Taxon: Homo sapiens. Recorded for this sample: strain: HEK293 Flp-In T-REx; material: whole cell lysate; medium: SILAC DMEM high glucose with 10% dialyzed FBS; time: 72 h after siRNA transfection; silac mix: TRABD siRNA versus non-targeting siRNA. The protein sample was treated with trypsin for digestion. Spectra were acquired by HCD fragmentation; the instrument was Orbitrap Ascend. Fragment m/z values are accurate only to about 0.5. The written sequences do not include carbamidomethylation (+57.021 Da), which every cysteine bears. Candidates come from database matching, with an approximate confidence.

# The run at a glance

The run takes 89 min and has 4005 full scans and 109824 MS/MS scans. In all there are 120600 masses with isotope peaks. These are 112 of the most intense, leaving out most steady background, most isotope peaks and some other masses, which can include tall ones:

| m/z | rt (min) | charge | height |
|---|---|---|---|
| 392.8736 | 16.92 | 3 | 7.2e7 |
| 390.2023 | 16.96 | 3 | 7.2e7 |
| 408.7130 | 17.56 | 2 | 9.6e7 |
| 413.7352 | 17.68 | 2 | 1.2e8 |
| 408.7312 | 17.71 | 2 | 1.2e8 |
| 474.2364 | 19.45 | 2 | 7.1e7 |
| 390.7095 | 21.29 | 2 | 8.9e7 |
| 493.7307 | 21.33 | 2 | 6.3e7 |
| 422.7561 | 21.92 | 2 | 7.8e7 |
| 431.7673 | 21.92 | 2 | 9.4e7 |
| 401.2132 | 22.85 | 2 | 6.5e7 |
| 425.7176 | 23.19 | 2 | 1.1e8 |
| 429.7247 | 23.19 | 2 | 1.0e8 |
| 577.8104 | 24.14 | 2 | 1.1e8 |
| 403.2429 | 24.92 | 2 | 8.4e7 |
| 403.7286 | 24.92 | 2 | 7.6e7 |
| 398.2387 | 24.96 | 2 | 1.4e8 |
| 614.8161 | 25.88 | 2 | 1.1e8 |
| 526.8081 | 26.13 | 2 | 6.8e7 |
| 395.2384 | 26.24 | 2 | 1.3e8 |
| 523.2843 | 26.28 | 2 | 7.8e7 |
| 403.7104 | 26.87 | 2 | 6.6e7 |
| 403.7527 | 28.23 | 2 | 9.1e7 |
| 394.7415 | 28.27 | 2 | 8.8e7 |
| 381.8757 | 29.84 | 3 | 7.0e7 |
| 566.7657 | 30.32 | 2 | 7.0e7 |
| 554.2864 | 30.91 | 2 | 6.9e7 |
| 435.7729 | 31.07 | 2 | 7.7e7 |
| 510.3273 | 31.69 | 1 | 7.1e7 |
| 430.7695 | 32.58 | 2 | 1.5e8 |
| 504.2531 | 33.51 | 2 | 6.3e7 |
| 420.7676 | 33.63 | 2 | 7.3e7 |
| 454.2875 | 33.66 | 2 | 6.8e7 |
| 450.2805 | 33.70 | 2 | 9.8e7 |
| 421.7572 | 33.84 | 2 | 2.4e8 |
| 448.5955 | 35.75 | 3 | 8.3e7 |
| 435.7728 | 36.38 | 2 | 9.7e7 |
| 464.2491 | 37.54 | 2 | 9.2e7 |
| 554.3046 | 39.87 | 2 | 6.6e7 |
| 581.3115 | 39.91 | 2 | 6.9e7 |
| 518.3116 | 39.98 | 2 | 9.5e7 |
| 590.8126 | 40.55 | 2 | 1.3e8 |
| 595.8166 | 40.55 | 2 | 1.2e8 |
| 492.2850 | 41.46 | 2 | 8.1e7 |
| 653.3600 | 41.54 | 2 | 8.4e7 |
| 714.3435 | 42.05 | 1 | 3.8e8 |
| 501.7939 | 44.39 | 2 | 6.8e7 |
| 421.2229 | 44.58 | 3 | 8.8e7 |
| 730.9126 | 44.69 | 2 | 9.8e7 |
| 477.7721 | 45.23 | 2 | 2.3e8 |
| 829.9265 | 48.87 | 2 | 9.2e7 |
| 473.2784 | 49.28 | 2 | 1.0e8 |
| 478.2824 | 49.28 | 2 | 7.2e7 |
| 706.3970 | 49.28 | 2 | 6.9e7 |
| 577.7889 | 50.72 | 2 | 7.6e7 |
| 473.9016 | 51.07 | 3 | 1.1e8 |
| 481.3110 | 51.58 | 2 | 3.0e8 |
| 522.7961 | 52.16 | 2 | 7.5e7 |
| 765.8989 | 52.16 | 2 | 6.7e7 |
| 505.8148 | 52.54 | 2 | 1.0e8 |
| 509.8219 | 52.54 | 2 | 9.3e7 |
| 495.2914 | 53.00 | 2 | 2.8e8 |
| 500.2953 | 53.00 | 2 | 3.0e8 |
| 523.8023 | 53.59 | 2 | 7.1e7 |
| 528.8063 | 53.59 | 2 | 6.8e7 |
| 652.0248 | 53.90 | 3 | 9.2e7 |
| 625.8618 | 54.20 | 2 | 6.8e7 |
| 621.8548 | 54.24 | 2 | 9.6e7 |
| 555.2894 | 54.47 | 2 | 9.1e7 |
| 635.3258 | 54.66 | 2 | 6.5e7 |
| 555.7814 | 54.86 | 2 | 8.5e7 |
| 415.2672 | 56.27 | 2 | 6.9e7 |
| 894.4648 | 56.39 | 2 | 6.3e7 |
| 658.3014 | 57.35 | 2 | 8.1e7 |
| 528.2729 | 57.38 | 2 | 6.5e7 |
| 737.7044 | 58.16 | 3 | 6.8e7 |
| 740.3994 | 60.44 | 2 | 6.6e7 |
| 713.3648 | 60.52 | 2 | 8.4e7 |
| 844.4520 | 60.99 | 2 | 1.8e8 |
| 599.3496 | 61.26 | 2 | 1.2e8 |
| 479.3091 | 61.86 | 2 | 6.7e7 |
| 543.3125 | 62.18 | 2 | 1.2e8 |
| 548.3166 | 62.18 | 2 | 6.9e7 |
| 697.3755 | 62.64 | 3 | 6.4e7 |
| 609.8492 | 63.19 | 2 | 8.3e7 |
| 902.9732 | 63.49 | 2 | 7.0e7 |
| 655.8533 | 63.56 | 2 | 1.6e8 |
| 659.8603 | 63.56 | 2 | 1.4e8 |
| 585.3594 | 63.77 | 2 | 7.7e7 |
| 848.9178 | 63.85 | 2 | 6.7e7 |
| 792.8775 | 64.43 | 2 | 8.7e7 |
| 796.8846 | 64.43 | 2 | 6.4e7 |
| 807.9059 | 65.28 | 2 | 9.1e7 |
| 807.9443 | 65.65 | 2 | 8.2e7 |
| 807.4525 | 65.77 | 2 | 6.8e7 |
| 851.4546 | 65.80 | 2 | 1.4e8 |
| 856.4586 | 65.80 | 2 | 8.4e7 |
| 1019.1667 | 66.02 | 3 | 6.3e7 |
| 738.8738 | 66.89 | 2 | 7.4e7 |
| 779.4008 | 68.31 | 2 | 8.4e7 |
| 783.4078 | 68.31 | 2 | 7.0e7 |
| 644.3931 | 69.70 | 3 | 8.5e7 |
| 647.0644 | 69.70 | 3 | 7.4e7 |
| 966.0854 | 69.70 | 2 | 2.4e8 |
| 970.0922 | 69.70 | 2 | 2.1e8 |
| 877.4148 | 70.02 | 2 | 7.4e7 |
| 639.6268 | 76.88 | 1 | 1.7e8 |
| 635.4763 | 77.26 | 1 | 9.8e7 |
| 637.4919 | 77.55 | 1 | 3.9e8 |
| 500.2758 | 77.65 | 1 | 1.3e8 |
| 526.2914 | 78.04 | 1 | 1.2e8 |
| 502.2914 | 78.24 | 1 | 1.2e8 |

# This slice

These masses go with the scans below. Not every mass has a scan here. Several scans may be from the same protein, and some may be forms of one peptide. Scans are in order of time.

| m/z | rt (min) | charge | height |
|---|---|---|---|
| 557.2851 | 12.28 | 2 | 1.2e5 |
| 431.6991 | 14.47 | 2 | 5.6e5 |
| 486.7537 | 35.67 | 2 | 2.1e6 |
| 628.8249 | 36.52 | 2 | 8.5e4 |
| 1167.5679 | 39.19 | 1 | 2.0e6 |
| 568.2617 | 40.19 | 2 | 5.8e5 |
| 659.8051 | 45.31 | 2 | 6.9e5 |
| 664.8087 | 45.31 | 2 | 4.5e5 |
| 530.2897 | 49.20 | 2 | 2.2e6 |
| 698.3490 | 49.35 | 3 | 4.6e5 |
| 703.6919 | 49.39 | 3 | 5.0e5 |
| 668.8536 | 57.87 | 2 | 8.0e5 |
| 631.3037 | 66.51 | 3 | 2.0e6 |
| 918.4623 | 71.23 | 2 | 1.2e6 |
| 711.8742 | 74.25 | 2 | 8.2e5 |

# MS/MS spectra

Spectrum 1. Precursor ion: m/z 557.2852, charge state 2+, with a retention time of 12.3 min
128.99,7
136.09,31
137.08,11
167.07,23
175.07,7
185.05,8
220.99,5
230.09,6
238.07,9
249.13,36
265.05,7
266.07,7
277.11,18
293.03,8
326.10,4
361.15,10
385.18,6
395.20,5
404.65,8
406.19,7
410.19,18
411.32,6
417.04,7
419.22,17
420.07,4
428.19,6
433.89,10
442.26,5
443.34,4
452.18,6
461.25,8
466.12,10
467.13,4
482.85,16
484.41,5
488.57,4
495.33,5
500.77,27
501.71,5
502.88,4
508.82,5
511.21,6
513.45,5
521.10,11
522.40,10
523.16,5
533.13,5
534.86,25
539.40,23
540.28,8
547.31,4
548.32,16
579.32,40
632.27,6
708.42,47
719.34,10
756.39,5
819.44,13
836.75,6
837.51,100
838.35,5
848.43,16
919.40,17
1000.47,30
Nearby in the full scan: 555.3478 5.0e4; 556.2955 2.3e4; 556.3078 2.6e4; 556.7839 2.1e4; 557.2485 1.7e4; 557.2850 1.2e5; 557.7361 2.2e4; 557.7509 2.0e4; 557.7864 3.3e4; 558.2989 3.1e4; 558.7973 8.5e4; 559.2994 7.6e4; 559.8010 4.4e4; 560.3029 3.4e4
Fragment annotation:
185.05 y1
522.40 y4
579.32 y5
708.42 y6
837.51 y7
419.22 y7(2+)
1000.47 y8
500.77 y8(2+)
277.11 b2
406.19 b3
167.07 y1-H2O
819.44 y7-H2O
410.19 y7-H2O(2+)
249.13 a2
548.32 parent-H2O(2+)
136.09 imm Y
838.35 y7+i
Proposed peptide: LYEEGSNK[Label:13C(6)15N(2)]R[Label:13C(6)15N(4)]
Est. probability: 0.99
Source protein: Proteasome subunit alpha type-3 (PSMA3, P25788)

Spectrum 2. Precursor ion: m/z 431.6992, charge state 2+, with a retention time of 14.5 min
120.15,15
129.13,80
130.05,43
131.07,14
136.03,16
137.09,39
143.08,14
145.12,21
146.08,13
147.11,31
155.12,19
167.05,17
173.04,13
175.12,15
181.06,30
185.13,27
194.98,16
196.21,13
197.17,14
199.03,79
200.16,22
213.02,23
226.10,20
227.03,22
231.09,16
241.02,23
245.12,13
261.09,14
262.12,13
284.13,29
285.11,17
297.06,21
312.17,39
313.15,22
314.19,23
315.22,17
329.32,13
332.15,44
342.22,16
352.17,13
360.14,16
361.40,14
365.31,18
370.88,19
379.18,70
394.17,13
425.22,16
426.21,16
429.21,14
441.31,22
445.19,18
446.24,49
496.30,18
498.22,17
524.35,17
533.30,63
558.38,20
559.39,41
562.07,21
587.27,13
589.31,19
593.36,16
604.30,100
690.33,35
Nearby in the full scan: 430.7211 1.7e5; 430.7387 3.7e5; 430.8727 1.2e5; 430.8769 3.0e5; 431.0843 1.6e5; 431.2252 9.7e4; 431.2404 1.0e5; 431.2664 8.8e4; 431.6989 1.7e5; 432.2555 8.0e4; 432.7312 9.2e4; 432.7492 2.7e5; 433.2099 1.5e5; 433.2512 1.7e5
Fragment annotation:
185.13 y1
332.15 y2
446.24 y3
533.30 y4
604.30 y5
314.19 y2-H2O
429.21 y3-NH3
587.27 y5-NH3
241.02 b2-H2O
312.17 b3-H2O
231.09 a2
120.15 imm F
Proposed peptide: EEASNFR[Label:13C(6)15N(4)]
Est. probability: 0.99
Source protein: Proteasome subunit alpha type-3 (PSMA3, P25788)

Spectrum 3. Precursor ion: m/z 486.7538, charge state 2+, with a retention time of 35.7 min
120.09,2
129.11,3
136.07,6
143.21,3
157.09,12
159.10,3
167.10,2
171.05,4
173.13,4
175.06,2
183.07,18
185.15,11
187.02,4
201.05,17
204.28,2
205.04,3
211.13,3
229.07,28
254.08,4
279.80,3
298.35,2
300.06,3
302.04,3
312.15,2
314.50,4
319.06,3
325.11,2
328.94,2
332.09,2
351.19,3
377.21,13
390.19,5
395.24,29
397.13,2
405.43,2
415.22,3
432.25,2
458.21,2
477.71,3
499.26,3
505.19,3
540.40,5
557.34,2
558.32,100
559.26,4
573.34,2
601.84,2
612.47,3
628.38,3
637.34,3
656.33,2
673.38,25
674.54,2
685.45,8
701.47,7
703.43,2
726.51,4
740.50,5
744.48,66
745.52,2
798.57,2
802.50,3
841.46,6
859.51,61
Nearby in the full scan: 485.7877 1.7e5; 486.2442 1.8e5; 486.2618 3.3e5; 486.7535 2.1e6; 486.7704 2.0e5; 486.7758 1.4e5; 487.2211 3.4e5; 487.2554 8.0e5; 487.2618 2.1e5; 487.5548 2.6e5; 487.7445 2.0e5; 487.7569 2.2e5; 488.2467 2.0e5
Fragment annotation:
185.15 y1
298.35 y2
395.24 y3
558.32 y4
673.38 y5
744.48 y6
859.51 y7
229.07 b2
415.22 b4
167.10 y1-H2O
377.21 y3-H2O
656.33 y5-NH3
841.46 y7-H2O
211.13 b2-H2O
397.13 b4-H2O
201.05 a2
136.07 imm Y
559.26 y4+i
674.54 y5+i
745.52 y6+i
Proposed peptide: LDADYPLR[Label:13C(6)15N(4)]
Est. probability: 0.99
Source protein: Density-regulated protein (DENR, O43583)

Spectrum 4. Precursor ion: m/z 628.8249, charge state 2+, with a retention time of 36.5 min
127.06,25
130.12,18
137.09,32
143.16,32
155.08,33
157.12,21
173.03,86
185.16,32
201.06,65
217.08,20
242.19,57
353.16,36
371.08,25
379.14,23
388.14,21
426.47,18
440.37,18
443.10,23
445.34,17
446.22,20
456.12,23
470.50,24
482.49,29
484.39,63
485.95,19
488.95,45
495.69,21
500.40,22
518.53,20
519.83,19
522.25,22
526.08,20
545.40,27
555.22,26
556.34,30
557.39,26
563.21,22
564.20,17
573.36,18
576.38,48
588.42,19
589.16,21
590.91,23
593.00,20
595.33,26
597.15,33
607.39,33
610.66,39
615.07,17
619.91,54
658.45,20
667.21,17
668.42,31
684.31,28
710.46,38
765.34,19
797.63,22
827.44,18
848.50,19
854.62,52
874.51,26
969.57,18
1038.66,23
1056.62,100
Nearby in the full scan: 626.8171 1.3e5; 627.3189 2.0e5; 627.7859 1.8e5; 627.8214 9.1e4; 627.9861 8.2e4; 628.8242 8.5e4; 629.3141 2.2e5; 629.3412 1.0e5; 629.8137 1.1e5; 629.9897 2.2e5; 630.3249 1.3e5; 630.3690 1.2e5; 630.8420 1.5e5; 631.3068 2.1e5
Fragment annotation:
155.08 y1
242.19 y2
371.08 y3
484.39 y4
597.15 y5
710.46 y6
797.63 y7
854.62 y8
969.57 y9
1056.62 y10
201.06 b2
137.09 y1-H2O
1038.66 y10-H2O
173.03 a2
619.91 parent-H2O(2+)
Proposed peptide: AESDGSLLLESK[Label:13C(6)15N(2)]
Est. probability: 0.99
Source protein: Serine/threonine-protein phosphatase 4 regulatory subunit 3A (PPP4R3A, Q6IN85) (or a close relative)

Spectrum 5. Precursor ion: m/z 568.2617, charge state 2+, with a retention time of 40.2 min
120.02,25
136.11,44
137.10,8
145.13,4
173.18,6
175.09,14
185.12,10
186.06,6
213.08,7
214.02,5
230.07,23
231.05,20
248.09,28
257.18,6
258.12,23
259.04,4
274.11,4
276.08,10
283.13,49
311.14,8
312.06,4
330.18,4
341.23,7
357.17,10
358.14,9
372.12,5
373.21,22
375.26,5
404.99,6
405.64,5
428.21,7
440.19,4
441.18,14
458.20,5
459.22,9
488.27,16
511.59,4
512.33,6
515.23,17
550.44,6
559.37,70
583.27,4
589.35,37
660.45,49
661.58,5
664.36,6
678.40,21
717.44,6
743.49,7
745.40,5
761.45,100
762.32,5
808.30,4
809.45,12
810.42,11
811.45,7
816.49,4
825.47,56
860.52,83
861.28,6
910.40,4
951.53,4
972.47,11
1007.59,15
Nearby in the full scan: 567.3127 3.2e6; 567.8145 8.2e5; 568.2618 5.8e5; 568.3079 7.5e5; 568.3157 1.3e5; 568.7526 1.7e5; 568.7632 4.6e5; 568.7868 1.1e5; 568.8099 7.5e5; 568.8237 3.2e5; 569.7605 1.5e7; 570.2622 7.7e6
Fragment annotation:
341.23 y3
428.21 y4
515.23 y5
258.12 y5(2+)
678.40 y6
825.47 y7
972.47 y8
311.14 b2
458.20 b3
808.30 y7-NH3
440.19 b3-H2O
283.13 a2
559.37 parent-H2O(2+)
120.02 imm F
Proposed peptide: YFFYSSGEK[Label:13C(6)15N(2)]
Est. probability: 0.99
Source protein: Glycogen synthase kinase-3 alpha (GSK3A, P49840) (or a close relative)

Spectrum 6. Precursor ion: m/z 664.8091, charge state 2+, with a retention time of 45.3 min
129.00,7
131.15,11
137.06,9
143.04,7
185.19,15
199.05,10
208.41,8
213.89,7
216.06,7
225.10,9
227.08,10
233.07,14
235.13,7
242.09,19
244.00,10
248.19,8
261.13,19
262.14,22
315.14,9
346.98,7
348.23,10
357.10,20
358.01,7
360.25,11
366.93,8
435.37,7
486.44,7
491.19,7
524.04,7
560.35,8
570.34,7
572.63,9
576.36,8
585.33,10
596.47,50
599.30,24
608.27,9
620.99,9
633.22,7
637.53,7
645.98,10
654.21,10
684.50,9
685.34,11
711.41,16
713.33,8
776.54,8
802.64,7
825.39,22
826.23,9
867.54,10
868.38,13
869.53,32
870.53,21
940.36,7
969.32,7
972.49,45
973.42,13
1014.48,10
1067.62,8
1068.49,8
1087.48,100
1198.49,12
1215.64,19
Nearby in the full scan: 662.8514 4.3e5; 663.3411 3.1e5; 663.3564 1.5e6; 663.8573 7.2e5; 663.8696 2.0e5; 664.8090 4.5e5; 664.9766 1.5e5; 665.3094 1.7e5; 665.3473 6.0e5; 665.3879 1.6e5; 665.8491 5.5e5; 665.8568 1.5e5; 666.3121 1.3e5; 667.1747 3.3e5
Fragment annotation:
185.19 y1
348.23 y2
596.47 y4
711.41 y5
825.39 y6
972.49 y7
1087.48 y8
1215.64 y9
608.27 y9(2+)
242.09 b2
357.10 b3
225.10 b2-NH3
826.23 y6+i
973.42 y7+i
Proposed peptide: IQDFNDTFYR[Label:13C(6)15N(4)]
Est. probability: 0.99
Source protein: NEDD8-activating enzyme E1 catalytic subunit (UBA3, Q8TBC4)

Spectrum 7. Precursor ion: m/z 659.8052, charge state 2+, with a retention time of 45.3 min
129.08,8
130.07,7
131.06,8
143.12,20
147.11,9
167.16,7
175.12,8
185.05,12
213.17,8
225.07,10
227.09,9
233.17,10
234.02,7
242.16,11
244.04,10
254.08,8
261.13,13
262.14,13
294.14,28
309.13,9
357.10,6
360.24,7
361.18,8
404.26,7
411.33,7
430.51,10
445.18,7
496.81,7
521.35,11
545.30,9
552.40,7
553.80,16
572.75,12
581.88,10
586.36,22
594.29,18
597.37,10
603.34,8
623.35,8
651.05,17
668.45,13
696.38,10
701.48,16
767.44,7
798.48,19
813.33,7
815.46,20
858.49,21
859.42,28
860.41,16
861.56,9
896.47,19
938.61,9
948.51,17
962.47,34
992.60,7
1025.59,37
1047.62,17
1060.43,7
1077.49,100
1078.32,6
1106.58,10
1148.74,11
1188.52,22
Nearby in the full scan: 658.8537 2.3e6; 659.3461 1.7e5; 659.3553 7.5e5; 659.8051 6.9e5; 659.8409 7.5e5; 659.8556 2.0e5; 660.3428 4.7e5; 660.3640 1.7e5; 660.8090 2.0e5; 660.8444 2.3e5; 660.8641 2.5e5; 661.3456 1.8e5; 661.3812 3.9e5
Compared with scan 6, this peptide measures about 10.01 Da lighter. The peaks in common include that scan's b2 and b3. Shifted by that mass: scan 6's y1 to 175.12, y4 to 586.36, y5 to 701.48, y6 to 815.46, y7 to 962.47.
Fragment annotation:
175.12 y1
586.36 y4
701.48 y5
815.46 y6
962.47 y7
1077.49 y8
603.34 y9(2+)
242.16 b2
357.10 b3
1060.43 y8-NH3
1188.52 y9-NH3
651.05 parent-H2O(2+)
1078.32 y8+i
Proposed peptide: IQDFNDTFYR
Est. probability: 0.99
Source protein: NEDD8-activating enzyme E1 catalytic subunit (UBA3, Q8TBC4)

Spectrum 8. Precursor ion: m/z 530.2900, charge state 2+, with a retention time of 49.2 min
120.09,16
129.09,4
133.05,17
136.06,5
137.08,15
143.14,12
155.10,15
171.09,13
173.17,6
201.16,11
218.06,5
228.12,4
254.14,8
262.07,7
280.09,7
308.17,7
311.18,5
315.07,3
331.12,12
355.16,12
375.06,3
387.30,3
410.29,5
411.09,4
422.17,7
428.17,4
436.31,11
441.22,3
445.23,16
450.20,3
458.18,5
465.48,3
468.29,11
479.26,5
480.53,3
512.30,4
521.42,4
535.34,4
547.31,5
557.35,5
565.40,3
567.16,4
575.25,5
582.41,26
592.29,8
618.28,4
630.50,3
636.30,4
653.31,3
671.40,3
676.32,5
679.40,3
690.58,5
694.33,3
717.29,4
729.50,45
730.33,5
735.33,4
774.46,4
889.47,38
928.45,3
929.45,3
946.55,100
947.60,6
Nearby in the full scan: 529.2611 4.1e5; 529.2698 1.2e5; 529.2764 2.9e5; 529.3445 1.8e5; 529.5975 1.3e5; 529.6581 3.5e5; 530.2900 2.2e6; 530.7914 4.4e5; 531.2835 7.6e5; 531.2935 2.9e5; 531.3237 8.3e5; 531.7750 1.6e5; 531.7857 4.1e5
Fragment annotation:
155.10 y1
254.14 y2
355.16 y3
468.29 y4
582.41 y5
729.50 y6
889.47 y7
445.23 y7(2+)
946.55 y8
171.09 b2
331.12 b3
592.29 b5
137.08 y1-H2O
565.40 y5-NH3
436.31 y7-H2O(2+)
928.45 y8-H2O
929.45 y8-NH3
575.25 b5-NH3
143.14 a2
120.09 imm F
730.33 y6+i
947.60 y8+i
Proposed peptide: LGCFNLTVK[Label:13C(6)15N(2)]
Est. probability: 0.99
Source protein: Histone deacetylase 2 (HDAC2, Q92769)

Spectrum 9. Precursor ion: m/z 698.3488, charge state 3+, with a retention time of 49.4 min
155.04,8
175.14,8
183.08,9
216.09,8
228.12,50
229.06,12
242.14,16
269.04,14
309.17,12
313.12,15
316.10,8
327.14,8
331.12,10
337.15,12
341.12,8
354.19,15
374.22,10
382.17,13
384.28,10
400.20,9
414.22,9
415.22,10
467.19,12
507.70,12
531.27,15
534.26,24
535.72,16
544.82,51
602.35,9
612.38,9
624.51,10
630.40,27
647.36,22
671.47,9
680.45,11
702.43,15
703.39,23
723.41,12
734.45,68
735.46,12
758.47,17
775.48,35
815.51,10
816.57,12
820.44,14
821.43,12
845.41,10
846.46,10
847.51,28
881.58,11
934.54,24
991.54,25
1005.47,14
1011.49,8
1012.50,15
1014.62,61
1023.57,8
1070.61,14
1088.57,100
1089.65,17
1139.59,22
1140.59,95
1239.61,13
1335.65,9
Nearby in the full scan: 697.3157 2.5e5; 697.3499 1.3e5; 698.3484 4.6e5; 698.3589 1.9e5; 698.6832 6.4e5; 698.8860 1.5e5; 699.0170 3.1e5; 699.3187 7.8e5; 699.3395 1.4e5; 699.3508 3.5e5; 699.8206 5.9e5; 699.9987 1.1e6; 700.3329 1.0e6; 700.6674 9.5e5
Fragment annotation:
374.22 y4
534.26 y5
647.36 y6
734.45 y7
847.51 y8
934.54 y9
991.54 y10
1088.57 y11
544.82 y11(2+)
1335.65 y13
216.09 b2
331.12 b3
531.27 b5
630.40 b6
758.47 b7
845.41 b8
1005.47 b9
680.45 b13(2+)
228.12 y2-H2O
1070.61 y11-H2O
313.12 b3-H2O
400.20 b4-H2O
612.38 b6-H2O
671.47 b13-H2O(2+)
602.35 a6
735.46 y7+i
1089.65 y11+i
Proposed peptide: SKDSLVQSCPGSLSLCAGVK
Est. probability: 0.99
Source protein: Serine/arginine repetitive matrix protein 2 (SRRM2, Q9UQ35)

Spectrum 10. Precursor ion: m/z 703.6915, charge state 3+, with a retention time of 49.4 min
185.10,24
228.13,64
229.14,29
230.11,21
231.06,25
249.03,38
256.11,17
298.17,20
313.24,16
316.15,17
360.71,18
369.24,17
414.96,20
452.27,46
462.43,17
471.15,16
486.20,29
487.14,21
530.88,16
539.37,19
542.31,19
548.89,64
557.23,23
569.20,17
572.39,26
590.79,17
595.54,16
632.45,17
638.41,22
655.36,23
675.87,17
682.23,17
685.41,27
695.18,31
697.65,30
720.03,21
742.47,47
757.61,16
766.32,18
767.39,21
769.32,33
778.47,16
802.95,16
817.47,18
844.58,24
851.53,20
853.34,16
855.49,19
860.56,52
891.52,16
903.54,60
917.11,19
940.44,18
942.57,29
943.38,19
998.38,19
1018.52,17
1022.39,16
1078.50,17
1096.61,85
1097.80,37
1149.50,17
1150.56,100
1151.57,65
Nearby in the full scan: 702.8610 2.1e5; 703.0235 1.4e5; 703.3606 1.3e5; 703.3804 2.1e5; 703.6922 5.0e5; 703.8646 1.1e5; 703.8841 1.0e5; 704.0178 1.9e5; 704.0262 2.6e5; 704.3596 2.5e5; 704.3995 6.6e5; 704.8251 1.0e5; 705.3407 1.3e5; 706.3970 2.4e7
Fragment annotation:
542.31 y5
655.36 y6
742.47 y7
855.49 y8
942.57 y9
1096.61 y11
548.89 y11(2+)
539.37 b5
638.41 b6
697.65 parent-H2O(3+)
943.38 y9+i
1097.80 y11+i
Proposed peptide: SK[Label:13C(6)15N(2)]DSLVQSCPGSLSLCAGVK[Label:13C(6)15N(2)]
Est. probability: 0.99
Source protein: Serine/arginine repetitive matrix protein 2 (SRRM2, Q9UQ35)

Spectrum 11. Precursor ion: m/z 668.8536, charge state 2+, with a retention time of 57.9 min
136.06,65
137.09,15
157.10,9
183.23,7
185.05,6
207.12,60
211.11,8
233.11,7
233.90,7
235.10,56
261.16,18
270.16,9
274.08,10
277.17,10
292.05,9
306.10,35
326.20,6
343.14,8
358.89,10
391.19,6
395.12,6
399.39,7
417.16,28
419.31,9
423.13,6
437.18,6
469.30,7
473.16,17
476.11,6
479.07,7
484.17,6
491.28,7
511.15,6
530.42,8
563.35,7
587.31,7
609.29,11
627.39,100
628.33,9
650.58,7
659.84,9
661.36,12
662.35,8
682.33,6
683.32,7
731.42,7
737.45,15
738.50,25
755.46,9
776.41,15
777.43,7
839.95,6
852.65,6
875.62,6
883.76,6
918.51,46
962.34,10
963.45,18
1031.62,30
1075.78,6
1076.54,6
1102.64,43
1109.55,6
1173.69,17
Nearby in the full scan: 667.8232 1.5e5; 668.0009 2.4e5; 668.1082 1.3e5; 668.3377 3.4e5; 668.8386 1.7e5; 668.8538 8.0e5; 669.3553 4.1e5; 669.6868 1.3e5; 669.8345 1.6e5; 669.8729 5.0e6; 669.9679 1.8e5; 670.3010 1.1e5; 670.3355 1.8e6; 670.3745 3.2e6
Fragment annotation:
270.16 y2
417.16 y3
530.42 y4
627.39 y5
755.46 y6
918.51 y7
1031.62 y8
1102.64 y9
1173.69 y10
587.31 y10(2+)
235.10 b2
306.10 b3
419.31 b4
609.29 y5-H2O
737.45 y6-H2O
738.50 y6-NH3
207.12 a2
391.19 a4
682.33 a6
659.84 parent-H2O(2+)
628.33 y5+i
Proposed peptide: YAALYQPLFDK[Label:13C(6)15N(2)]
Est. probability: 0.99
Source protein: Nucleosome assembly protein 1-like 4 (NAP1L4, Q99733)

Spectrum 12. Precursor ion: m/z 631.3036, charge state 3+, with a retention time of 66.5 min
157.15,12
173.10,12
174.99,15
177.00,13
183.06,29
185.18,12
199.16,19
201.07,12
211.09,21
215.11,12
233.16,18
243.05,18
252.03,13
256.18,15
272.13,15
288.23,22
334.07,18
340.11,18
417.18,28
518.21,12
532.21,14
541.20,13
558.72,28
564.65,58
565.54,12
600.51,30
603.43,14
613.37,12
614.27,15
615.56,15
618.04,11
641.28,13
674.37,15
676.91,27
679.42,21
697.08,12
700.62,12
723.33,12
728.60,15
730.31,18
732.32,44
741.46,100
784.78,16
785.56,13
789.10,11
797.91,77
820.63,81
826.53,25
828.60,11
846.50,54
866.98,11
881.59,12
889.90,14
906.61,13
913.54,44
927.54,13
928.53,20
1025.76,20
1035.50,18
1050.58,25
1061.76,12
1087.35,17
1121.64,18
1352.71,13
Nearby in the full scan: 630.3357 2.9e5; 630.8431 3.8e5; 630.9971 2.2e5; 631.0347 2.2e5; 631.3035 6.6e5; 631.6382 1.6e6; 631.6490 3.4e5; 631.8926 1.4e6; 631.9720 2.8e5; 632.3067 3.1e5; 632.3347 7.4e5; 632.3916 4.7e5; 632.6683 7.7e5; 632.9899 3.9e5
Fragment annotation:
288.23 y2
417.18 y3
532.21 y4
679.42 y5
826.53 y6
913.54 y7
1050.58 y8
1121.64 y9
641.28 y10(2+)
1352.71 y11
676.91 y11(2+)
741.46 y12(2+)
797.91 y13(2+)
846.50 y14(2+)
564.65 y14(3+)
889.90 y15(2+)
201.07 b2
157.15 y1-H2O
789.10 y13-H2O(2+)
173.10 a2
Proposed peptide: LSPLEACAHSFFDELR
Est. probability: 0.99
Source protein: Glycogen synthase kinase-3 alpha (GSK3A, P49840)

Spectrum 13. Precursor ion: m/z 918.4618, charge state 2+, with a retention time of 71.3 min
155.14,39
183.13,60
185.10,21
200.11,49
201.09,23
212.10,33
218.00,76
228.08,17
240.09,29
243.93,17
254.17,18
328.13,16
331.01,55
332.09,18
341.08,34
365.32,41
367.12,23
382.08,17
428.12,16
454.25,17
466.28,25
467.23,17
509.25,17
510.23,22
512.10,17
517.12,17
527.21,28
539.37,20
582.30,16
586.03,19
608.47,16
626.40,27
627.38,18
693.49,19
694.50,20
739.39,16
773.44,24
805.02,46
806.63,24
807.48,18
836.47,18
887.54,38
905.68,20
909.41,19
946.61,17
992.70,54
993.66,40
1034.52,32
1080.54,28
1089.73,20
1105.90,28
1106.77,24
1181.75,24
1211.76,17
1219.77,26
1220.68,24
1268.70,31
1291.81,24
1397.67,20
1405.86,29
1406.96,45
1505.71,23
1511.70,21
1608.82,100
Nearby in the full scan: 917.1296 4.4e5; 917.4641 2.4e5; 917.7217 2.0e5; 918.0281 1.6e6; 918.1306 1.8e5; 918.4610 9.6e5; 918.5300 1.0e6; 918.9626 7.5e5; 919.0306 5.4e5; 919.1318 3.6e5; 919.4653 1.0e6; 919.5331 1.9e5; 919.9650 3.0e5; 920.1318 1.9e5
Fragment annotation:
155.14 y1
365.32 y3
626.40 y5
773.44 y6
887.54 y7
1034.52 y8
1181.75 y9
1268.70 y10
1397.67 y11
1511.70 y12
1608.82 y13
805.02 y13(2+)
228.08 b2
608.47 y5-H2O
200.11 a2
909.41 parent-H2O(2+)
Proposed peptide: QVPNESFFNFFNPLK[Label:13C(6)15N(2)]
Est. probability: 0.98
Source protein: Nucleosome assembly protein 1-like 4 (NAP1L4, Q99733)

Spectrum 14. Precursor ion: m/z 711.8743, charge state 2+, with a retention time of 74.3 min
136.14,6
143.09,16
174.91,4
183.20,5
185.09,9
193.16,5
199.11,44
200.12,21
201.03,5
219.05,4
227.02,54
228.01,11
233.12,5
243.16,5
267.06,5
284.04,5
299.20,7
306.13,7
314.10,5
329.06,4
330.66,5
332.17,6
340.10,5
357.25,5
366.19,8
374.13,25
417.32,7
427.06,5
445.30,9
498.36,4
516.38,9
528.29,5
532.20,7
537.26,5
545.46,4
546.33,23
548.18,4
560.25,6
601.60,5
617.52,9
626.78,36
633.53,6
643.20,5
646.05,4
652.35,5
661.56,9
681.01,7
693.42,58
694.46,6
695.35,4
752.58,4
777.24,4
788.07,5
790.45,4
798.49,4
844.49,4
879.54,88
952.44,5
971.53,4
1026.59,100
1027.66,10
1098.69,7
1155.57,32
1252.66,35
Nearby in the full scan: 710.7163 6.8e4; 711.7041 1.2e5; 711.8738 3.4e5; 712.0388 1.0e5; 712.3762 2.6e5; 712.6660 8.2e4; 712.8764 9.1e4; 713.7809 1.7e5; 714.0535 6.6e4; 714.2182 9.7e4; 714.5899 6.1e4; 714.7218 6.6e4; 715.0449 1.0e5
Fragment annotation:
185.09 y1
332.17 y2
445.30 y3
546.33 y4
693.42 y5
879.54 y6
1026.59 y7
1155.57 y8
1252.66 y9
626.78 y9(2+)
528.29 y4-H2O
143.09 a2
516.38 a5
694.46 y5+i
1027.66 y7+i
Proposed peptide: GIPEFWFTIFR[Label:13C(6)15N(4)]
Est. probability: 0.99
Source protein: Nucleosome assembly protein 1-like 4 (NAP1L4, Q99733)

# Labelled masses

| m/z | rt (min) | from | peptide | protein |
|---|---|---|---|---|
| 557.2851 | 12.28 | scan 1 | LYEEGSNK[Label:13C(6)15N(2)]R[Label:13C(6)15N(4)] | PSMA3 |
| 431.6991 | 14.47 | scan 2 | EEASNFR[Label:13C(6)15N(4)] | PSMA3 |
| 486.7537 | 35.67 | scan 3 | LDADYPLR[Label:13C(6)15N(4)] | DENR |
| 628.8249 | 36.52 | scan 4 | AESDGSLLLESK[Label:13C(6)15N(2)] | PPP4R3A (or a close relative) |
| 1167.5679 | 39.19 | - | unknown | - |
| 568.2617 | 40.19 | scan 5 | YFFYSSGEK[Label:13C(6)15N(2)] | GSK3A (or a close relative) |
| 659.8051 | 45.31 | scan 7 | IQDFNDTFYR | UBA3 |
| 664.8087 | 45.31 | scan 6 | IQDFNDTFYR[Label:13C(6)15N(4)] | UBA3 |
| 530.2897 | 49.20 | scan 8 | LGCFNLTVK[Label:13C(6)15N(2)] | HDAC2 |
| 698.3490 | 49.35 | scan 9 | SKDSLVQSCPGSLSLCAGVK | SRRM2 |
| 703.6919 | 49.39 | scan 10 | SK[Label:13C(6)15N(2)]DSLVQSCPGSLSLCAGVK[Label:13C(6)15N(2)] | SRRM2 |
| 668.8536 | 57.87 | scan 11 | YAALYQPLFDK[Label:13C(6)15N(2)] | NAP1L4 |
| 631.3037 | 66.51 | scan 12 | LSPLEACAHSFFDELR | GSK3A |
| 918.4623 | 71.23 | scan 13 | QVPNESFFNFFNPLK[Label:13C(6)15N(2)] | NAP1L4 |
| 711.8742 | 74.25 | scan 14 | GIPEFWFTIFR[Label:13C(6)15N(4)] | NAP1L4 |

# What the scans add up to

- Scans 1 and 2: 2 peptides of Proteasome subunit alpha type-3 (PSMA3, P25788). These scans cover residues 58-66 and 94-100 of its 255 residues.
- Scans 5 and 12: 2 peptides of Glycogen synthase kinase-3 alpha (GSK3A, P49840). These scans cover residues 177-185 and 392-407 of its 483 residues. 1 of the peptides could also come from a close relative.
- Scans 11, 13 and 14: 3 peptides of Nucleosome assembly protein 1-like 4 (NAP1L4, Q99733). These scans cover residues 95-105, 158-168 and 283-297 of its 375 residues.